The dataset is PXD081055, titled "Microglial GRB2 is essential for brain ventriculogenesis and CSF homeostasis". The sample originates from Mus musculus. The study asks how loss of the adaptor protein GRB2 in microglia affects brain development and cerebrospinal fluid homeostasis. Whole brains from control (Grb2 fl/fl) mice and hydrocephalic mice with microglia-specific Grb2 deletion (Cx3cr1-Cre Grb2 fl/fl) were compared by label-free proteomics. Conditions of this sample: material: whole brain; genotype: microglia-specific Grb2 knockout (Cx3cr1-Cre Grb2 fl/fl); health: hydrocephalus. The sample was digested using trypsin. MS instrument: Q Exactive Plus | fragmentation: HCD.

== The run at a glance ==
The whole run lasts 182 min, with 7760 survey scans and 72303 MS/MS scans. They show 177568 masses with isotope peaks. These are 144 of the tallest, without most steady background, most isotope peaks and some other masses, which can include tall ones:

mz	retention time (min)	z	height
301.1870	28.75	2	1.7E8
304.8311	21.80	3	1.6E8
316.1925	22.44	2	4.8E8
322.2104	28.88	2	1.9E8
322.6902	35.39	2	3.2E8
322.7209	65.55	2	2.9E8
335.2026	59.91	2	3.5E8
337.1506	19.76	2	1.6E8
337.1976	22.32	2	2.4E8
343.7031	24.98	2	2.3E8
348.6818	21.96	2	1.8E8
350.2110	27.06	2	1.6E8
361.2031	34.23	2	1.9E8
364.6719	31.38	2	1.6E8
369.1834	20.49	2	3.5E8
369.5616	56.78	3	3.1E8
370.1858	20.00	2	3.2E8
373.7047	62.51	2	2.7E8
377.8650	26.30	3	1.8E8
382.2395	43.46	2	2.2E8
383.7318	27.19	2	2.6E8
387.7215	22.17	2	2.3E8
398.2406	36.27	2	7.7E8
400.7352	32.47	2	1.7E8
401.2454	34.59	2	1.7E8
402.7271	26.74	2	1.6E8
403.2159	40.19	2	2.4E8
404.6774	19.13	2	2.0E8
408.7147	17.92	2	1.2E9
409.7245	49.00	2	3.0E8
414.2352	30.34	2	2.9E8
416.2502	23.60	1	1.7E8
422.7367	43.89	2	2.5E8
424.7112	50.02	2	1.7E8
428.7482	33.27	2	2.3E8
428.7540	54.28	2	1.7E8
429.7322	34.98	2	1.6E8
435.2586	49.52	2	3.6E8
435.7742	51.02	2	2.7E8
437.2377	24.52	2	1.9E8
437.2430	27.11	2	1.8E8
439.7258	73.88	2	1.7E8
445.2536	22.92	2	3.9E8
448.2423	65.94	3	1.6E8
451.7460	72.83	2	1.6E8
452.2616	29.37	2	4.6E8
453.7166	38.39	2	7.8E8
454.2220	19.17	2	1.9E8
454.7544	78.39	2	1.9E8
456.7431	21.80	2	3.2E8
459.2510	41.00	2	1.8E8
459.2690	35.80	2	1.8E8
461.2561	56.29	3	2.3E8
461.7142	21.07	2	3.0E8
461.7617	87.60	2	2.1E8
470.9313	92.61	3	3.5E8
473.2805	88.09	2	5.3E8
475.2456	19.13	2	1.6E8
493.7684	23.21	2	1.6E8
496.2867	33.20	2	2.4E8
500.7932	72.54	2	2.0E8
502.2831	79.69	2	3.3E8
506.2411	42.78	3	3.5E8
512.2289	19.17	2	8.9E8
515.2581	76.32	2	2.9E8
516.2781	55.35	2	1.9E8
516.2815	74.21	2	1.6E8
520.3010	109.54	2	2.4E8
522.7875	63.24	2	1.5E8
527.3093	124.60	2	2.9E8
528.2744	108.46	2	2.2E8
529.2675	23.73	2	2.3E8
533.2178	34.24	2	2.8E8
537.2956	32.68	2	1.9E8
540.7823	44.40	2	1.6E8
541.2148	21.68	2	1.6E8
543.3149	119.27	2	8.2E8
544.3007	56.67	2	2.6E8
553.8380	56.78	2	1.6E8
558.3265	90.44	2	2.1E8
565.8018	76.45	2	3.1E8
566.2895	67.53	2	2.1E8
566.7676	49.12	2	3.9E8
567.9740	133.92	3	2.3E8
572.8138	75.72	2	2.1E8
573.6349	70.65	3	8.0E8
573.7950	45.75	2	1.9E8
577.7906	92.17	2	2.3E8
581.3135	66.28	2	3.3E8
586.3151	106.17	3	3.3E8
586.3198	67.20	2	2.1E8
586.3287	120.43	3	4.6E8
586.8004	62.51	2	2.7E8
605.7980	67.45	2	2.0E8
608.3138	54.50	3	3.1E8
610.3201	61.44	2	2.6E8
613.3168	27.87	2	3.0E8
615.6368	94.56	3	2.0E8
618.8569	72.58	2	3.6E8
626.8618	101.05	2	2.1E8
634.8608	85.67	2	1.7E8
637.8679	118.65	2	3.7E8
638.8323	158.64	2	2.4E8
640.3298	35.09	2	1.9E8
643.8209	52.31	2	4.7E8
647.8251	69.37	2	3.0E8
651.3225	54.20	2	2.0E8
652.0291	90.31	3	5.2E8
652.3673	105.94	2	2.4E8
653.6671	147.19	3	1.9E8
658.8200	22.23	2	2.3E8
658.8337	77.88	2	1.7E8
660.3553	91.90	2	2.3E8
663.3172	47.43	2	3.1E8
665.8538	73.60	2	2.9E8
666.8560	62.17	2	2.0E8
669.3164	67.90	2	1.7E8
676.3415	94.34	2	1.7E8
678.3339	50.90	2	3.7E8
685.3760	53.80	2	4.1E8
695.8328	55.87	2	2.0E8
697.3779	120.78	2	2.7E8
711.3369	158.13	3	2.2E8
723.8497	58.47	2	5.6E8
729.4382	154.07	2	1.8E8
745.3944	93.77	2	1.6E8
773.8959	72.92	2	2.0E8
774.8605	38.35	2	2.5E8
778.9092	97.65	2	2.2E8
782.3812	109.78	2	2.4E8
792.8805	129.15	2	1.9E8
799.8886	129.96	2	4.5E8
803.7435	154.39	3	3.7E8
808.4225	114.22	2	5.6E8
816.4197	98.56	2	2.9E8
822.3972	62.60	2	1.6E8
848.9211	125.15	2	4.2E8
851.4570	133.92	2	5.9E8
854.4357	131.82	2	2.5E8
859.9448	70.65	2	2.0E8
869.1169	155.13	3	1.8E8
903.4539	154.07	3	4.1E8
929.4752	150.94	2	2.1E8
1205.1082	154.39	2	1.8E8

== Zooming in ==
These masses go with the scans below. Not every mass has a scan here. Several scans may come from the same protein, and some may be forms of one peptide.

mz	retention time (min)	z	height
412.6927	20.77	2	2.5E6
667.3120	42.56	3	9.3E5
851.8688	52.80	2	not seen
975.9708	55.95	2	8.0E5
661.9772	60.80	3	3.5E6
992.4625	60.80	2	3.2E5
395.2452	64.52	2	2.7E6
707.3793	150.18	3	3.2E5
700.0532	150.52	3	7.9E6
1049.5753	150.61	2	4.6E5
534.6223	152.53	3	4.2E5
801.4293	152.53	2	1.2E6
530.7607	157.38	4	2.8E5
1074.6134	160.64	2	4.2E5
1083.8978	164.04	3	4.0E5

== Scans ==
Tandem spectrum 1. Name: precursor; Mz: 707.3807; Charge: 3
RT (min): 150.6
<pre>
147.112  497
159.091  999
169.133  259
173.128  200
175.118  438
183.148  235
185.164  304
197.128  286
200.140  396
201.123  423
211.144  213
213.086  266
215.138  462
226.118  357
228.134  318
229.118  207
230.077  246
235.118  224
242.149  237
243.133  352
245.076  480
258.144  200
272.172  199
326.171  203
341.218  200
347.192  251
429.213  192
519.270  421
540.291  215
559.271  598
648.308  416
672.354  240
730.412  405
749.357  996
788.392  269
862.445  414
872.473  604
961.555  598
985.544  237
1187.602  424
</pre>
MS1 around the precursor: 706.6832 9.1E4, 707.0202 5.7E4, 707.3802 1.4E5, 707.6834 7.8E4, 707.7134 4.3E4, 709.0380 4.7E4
Peaks accounted for: y1+ +R = 175.12; y2+ +P = 272.17; y15++ = 872.47; b5+ = 648.31; b4-H2O++ = 258.14
Best match: NYVRDDAVFIRASVELPR, probability 0.25; or anything else, probability 0.75

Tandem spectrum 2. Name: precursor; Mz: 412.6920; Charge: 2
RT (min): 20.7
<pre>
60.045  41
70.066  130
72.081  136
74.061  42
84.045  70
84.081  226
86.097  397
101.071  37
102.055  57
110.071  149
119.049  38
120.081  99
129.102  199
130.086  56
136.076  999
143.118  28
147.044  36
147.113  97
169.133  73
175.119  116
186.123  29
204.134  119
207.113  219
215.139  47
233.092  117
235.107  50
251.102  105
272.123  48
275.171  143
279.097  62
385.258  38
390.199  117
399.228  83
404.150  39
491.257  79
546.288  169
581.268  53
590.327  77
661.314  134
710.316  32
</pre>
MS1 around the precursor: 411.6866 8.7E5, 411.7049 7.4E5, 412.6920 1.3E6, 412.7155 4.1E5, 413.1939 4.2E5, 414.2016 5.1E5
Peaks accounted for: y1+ +K = 147.11; y2+ +G = 204.13; y3+ +A = 275.17; y4+ +D = 390.20; y6+ +GV = 546.29; y7+ +D = 661.31; b2+ +YD = 279.10; y1-H2O+ = 129.10; y1-NH3+ = 130.09; y2-H2O+ = 186.12; a2+ = 251.10; internal DGV = 272.12; Imm-V = 72.08; Imm-K-NH3 = 84.08; Imm-Y = 136.08
Best match: YDGVDAGK, probability 0.99
From: Hydroxymethylglutaryl-CoA synthase, cytoplasmic (Hmgcs1, Q8JZK9)

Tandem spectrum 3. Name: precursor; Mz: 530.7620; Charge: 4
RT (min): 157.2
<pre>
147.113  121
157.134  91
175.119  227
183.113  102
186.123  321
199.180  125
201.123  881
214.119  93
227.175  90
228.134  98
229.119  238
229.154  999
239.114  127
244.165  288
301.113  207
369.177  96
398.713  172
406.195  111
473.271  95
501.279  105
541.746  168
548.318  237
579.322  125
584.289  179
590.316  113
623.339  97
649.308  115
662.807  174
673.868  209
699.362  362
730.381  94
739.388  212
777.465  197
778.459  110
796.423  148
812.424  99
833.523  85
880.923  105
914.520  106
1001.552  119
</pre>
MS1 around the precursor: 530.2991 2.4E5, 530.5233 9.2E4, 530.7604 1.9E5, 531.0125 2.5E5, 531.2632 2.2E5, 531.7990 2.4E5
Peaks accounted for: y1+ +K = 147.11; y2+ +P = 244.17; y4+ +TQ = 473.27; y6+ +PE = 699.36; y7+ +P = 796.42; y7++ = 398.71; b2+ +NV = 214.12; y4-H2O++ = 228.13; a2+ = 186.12
Best match: NVFDEAILAALEPPETQPK, carrying a calcium ion in place of two protons (+37.947 Da) at an undetermined site, probability 0.40; or anything else, probability 0.60
From: a variant or close relative of Cell division control protein 42 homolog (Cdc42, P60766), if the peptide is right

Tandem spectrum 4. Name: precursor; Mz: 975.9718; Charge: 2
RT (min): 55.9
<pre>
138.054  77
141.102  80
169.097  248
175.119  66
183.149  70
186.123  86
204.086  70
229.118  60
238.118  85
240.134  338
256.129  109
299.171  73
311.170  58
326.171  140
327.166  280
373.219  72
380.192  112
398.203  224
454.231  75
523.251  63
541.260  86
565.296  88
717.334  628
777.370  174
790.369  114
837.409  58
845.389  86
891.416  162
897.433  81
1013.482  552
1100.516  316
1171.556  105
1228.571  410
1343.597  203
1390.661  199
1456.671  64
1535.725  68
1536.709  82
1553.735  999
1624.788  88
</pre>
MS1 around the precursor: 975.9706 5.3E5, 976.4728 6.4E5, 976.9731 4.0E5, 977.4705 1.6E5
Peaks accounted for: y1+ +R = 175.12; y3+ +PT = 373.22; y6+ +PSC[+57.0215] = 717.33; y7+ +Q = 845.39; y9+ +PA = 1013.48; y10+ +S = 1100.52; y11+ +A = 1171.56; y12+ +G = 1228.57; y13+ +D = 1343.60; y14+ +L = 1456.67; y15+ +P = 1553.74; y15++ = 777.37; y16+ +A = 1624.79; b3+ +ASP = 256.13; b4+ +A = 327.17; b5+ +A = 398.20; y15-H2O+ = 1535.73; y15-NH3+ = 1536.71; b3-H2O+ = 238.12; b5-H2O+ = 380.19; a4+ = 299.17; internal PA-CO = 141.10; internal PA = 169.10; internal LD = 229.12; internal PAA = 240.13; internal PLD = 326.17; internal PLDGA = 454.23; internal PLDGAS = 541.26; internal PAAPLD = 565.30
Best match: ASPAAPLDGASPAQPSC[+57.0215]PTR, probability 0.98
From: a variant or close relative of Calmodulin-regulated spectrin-associated protein 3 (Camsap3, Q80VC9)

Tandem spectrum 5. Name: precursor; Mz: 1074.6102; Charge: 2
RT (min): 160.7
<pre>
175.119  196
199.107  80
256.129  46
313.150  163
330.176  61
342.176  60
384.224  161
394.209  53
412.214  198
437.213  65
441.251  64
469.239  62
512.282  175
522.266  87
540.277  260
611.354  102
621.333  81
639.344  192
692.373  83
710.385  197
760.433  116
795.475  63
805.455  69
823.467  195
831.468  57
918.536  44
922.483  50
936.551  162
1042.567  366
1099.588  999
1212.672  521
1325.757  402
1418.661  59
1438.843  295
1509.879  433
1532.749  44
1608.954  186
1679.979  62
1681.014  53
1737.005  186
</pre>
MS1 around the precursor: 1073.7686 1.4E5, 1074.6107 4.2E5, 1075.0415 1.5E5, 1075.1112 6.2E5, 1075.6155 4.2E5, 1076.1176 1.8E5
Peaks accounted for: y1+ +R = 175.12; y3+ +FD = 437.21; y6+ +PLI = 760.43; y7+ +A = 831.47; y9+ +PN = 1042.57; y10+ +G = 1099.59; y11+ +I = 1212.67; y12+ +L = 1325.76; y13+ +L = 1438.84; y14+ +A = 1509.88; y15+ +V = 1608.95; y16+ +A = 1679.98; y17+ +G = 1737.01; y18++ +V = 918.54; b2+ +PT = 199.11; b3+ +G = 256.13; b4+ +G = 313.15; b5+ +V = 412.21; b6+ +G = 469.24; b7+ +A = 540.28; b8+ +V = 639.34; b9+ +A = 710.39; b10+ +L = 823.47; b11+ +L = 936.55; b5-H2O+ = 394.21; b7-H2O+ = 522.27; b8-H2O+ = 621.33; b9-H2O+ = 692.37; b10-H2O+ = 805.46; a5+ = 384.22; a7+ = 512.28; a8+ = 611.35; a10+ = 795.48
Best match: PTGGVGAVALLIGPNAPLIFDR, probability 0.99
From: Hydroxymethylglutaryl-CoA synthase, cytoplasmic (Hmgcs1, Q8JZK9)

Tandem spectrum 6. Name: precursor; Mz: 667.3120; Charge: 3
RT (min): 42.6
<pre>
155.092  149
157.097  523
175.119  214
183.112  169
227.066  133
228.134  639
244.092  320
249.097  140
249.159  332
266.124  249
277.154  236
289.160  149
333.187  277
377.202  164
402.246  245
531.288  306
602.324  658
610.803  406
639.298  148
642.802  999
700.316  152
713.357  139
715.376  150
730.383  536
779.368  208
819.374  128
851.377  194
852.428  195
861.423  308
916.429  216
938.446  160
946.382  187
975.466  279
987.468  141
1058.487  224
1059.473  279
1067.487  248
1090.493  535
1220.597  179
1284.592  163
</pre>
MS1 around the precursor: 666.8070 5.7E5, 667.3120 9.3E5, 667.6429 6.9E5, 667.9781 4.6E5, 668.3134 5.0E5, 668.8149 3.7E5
Peaks accounted for: y1+ +R = 175.12; y3+ +SA = 333.19; y7+ = 779.37; y8+ +H = 916.43; y9+ +A = 987.47; y12+ +PEA = 1284.59; y12++ = 642.80; y13++ +D = 700.32; y16++ +STN = 851.38; b2+ +GV = 157.10; b3+ +A = 228.13; y7-CH4SO+ = 715.38; y8-CH4SO+ = 852.43; y12-CH4SO+ = 1220.60; y12-CH4SO++ = 610.80; y16-CH4SO++ = 819.37
Best match: GVAASTNDPEAAHAM[+15.9949]LDSAR, probability 0.99
From: Talin-2 (Tln2, Q71LX4)
Probable second peptide in the scan: DQDNMQAELNR, 2+, precursor 667.29. Ions: b2+ = 244.09; y2+ = 289.16; y3+ = 402.25; y4+ = 531.29; y5+ = 602.32; y6+ = 730.38; y7+ = 861.42; y8+ = 975.47; y9+ = 1090.49

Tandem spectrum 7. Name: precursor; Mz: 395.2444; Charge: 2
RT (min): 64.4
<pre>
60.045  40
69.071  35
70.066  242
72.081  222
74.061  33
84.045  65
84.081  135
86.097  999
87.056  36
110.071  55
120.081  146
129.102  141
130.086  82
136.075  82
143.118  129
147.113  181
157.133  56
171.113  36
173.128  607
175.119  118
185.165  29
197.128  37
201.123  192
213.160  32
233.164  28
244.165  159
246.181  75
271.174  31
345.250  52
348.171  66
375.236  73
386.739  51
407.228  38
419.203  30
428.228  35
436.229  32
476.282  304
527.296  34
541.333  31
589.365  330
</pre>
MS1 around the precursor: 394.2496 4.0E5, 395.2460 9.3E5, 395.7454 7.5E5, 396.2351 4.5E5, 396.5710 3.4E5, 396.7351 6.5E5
Peaks accounted for: y1+ +R = 175.12; y3+ +SI = 375.24; y4+ +T = 476.28; y5+ +I = 589.37; b2+ +SL = 201.12; y2-NH3+ = 271.17; a1+ = 60.05; a2+ = 173.13; Imm-T = 74.06; Imm-L/I = 86.10
Best match: SLITSIR, probability 0.80; or SILTISR, probability 0.10
Another sequence also explains some of the peaks.
From: Talin-2 (Tln2, Q71LX4) (or a close relative), if the peptide is right

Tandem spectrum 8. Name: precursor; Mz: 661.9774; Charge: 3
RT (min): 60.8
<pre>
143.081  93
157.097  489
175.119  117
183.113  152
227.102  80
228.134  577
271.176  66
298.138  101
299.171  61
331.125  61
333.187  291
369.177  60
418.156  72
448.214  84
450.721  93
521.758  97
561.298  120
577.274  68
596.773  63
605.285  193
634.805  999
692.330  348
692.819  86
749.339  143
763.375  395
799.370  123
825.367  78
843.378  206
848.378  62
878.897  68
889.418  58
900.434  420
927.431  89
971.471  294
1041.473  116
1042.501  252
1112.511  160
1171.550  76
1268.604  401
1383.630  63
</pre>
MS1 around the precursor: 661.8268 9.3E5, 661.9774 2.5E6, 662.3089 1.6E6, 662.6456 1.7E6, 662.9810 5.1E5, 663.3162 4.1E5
Against scan 6, the neutral mass is about 16.00 Da lighter. The peaks in common include that scan's b2+, b3+, y1+ and y3+. Shifted by that mass, divided by the ion's charge: scan 6's y7+ to 763.38, y8+ to 900.43, y9+ to 971.47, y12+ to 1268.60, y12++ to 634.81.
Peaks accounted for: y1+ +R = 175.12; y3+ +SA = 333.19; y4+ +D = 448.21; y5+ +L = 561.30; y7+ +AM = 763.38; y8+ +H = 900.43; y8++ = 450.72; y9+ +A = 971.47; y10+ +A = 1042.50; y10++ = 521.76; y11+ +E = 1171.55; y12+ +P = 1268.60; y12++ = 634.81; y13+ +D = 1383.63; y14++ +N = 749.34; y16++ +ST = 843.38; y17++ +A = 878.90; b2+ +GV = 157.10; b3+ +A = 228.13; b4+ +A = 299.17; y11-H2O++ = 577.27; a4+ = 271.18; internal AA = 143.08; internal PE = 227.10; internal PEA = 298.14; internal TND = 331.13; internal PEAA = 369.18; internal STND = 418.16
Best match: GVAASTNDPEAAHAMLDSAR, probability 0.99
From: Talin-2 (Tln2, Q71LX4)

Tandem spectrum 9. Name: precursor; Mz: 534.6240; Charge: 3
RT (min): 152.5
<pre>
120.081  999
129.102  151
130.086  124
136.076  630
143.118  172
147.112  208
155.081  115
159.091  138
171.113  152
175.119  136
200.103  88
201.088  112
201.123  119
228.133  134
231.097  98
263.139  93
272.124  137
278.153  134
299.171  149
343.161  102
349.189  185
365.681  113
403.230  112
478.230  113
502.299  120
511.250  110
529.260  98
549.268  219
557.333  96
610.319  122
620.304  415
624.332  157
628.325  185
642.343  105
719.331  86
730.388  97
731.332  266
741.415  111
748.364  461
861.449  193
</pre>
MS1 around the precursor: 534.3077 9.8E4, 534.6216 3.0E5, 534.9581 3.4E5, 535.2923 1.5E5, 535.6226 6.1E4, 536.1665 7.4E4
Peaks accounted for: y1+ +K = 147.11; y2+ +M = 278.15; y3+ +A = 349.19; y4+ +E = 478.23; y5+ +A = 549.27; y6+ +A = 620.30; y7+ +Q = 748.36; y8+ +I = 861.45; b2+ +VA = 171.11; b3+ +G = 228.13; b4+ +A = 299.17; b7+ +VTE = 628.33; b8+ +L = 741.42; y1-H2O+ = 129.10; y1-NH3+ = 130.09; y7-NH3+ = 731.33; y7-H2O++ = 365.68; b7-H2O+ = 610.32; a2+ = 143.12; internal QA = 200.10; internal AE = 201.09; internal VT = 201.12; internal TE = 231.10; internal AAE = 272.12; internal AAEA = 343.16
Best match: VAGAVTELIQAAEAMK, probability 0.99
From: Talin-2 (Tln2, Q71LX4)

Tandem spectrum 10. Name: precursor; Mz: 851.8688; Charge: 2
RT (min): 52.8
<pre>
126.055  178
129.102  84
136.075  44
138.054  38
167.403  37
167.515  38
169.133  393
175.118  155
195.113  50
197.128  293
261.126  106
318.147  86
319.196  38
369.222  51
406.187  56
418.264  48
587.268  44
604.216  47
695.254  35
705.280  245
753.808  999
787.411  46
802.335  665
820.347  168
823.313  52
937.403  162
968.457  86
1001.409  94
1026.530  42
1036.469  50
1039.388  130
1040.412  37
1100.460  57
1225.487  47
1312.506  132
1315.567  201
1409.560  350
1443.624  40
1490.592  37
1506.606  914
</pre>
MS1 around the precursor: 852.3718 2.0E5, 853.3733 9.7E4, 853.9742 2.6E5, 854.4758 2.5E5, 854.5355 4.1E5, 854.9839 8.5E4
Peaks accounted for: y1+ +R = 175.12; y3+ +C[+57.0215]A = 406.19; y5+ +C[+57.0215]E = 695.25; y6+ +Q = 823.31; y8+ +SE = 1039.39; y9+ +W = 1225.49; y10+ +S = 1312.51; y11+ +P = 1409.56; y11++ = 705.28; y12+ +P = 1506.61; y12++ = 753.81; y13++ +P = 802.34; b2+ +VP = 197.13; a2+ = 169.13; internal PP = 195.11
Best match: VPPPSWSEQC[+57.0215]EC[+57.0215]AR, probability 0.99
From: MKIAA1232 protein (Dlg3, Q80TH1)

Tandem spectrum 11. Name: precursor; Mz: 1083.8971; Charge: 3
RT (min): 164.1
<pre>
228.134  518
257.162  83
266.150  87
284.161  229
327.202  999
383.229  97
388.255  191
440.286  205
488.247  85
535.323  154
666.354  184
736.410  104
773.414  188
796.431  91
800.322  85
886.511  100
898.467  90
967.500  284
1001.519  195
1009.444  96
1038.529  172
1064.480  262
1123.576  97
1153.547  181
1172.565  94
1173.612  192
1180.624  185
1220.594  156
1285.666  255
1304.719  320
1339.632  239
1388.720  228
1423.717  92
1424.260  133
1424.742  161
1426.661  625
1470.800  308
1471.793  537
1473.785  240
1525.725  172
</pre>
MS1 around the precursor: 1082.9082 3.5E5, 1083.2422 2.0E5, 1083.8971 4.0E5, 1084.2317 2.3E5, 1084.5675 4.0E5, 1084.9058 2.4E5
Peaks accounted for: y3+ +LQK = 388.26; y4+ +F = 535.32; y6+ +NF = 796.43; y8+ +GN = 967.50; y9+ +A = 1038.53; y12+ +GED = 1339.63; y13+ +S = 1426.66; y14+ +V = 1525.73; b2+ +NL = 228.13; b3+ +V = 327.20; b4+ +L = 440.29; y2-H2O+ = 257.16
Best match: NLVLPGIGSFTIIDGNLVSGEDAGNNFFLQK, probability 0.90
From: NEDD8-activating enzyme E1 regulatory subunit (Nae1, Q8VBW6)

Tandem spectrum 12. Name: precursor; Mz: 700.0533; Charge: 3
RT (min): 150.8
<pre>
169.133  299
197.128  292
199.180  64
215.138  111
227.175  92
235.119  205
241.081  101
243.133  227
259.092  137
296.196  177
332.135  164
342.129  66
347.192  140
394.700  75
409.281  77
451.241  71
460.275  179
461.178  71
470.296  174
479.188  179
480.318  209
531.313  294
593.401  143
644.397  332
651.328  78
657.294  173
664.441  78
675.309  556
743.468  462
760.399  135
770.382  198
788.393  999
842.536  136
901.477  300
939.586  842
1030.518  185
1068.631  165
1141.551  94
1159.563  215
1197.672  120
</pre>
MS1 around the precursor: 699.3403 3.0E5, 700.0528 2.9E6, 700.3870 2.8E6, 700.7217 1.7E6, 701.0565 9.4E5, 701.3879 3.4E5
Peaks accounted for: y3+ +AEK = 347.19; y4+ +L = 460.28; y5+ +A = 531.31; y6+ +L = 644.40; y7+ +V = 743.47; y8+ +V = 842.54; y9+ +P = 939.59; y9++ = 470.30; y10+ +E = 1068.63; y11+ +E = 1197.67; b2+ +HP = 235.12; b4+ +DE = 479.19; b6+ +PV = 675.31; b7+ +L = 788.39; b7++ = 394.70; b8+ +L = 901.48; b8++ = 451.24; b9+ +E = 1030.52; b10+ +E = 1159.56; b3-H2O+ = 332.14; b4-H2O+ = 461.18; b6-H2O+ = 657.29; b7-H2O+ = 770.38; b10-H2O+ = 1141.55; a7+ = 760.40; internal PV-CO = 169.13; internal PV = 197.13; internal LL-CO = 199.18; internal LE-CO = 215.14; internal LL = 227.18; internal EE-H2O = 241.08; internal LE = 243.13; internal EE = 259.09; internal PVV = 296.20; internal PDE = 342.13; internal PVVL = 409.28; internal PVVLA = 480.32; internal PVVLAL = 593.40
Best match: HPDEPVLLEEPVVLALAEK, probability 0.99
From: Aldo-keto reductase family 1 member A1 (Akr1a1, Q9JII6)

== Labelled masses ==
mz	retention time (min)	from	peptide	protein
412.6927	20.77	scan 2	YDGVDAGK	Hmgcs1
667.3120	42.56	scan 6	GVAASTNDPEAAHAM[+15.9949]LDSAR	Tln2
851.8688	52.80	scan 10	VPPPSWSEQC[+57.0215]EC[+57.0215]AR	Dlg3
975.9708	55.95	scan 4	ASPAAPLDGASPAQPSC[+57.0215]PTR	a variant or close relative of Camsap3
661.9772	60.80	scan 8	GVAASTNDPEAAHAMLDSAR	Tln2
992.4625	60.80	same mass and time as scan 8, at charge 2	GVAASTNDPEAAHAMLDSAR	Tln2
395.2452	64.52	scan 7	SLITSIR (uncertain)	Tln2 (or a close relative), if the peptide is right
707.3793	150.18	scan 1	NYVRDDAVFIRASVELPR (only a guess)	-
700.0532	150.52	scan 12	HPDEPVLLEEPVVLALAEK	Akr1a1
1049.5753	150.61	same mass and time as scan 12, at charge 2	HPDEPVLLEEPVVLALAEK	Akr1a1
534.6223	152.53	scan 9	VAGAVTELIQAAEAMK	Tln2
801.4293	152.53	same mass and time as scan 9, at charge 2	VAGAVTELIQAAEAMK	Tln2
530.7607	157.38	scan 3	NVFDEAILAALEPPETQPK and a calcium ion in place of two protons (+37.947 Da), position not fixed by the fragments (only a guess)	a variant or close relative of Cdc42, if the peptide is right
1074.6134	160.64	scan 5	PTGGVGAVALLIGPNAPLIFDR	Hmgcs1
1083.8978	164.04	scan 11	NLVLPGIGSFTIIDGNLVSGEDAGNNFFLQK	Nae1

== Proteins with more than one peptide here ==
- Scans 2 and 5: 2 peptides of Hydroxymethylglutaryl-CoA synthase, cytoplasmic (Hmgcs1, Q8JZK9). These scans cover residues 39-46 and 170-191 of its 520 residues.
- Scans 6, 8 and 9: 2 peptides of Talin-2 (Tln2, Q71LX4). These scans cover residues 1140-1159 and 2188-2203 of its 2375 residues. Scan 7 may belong here too.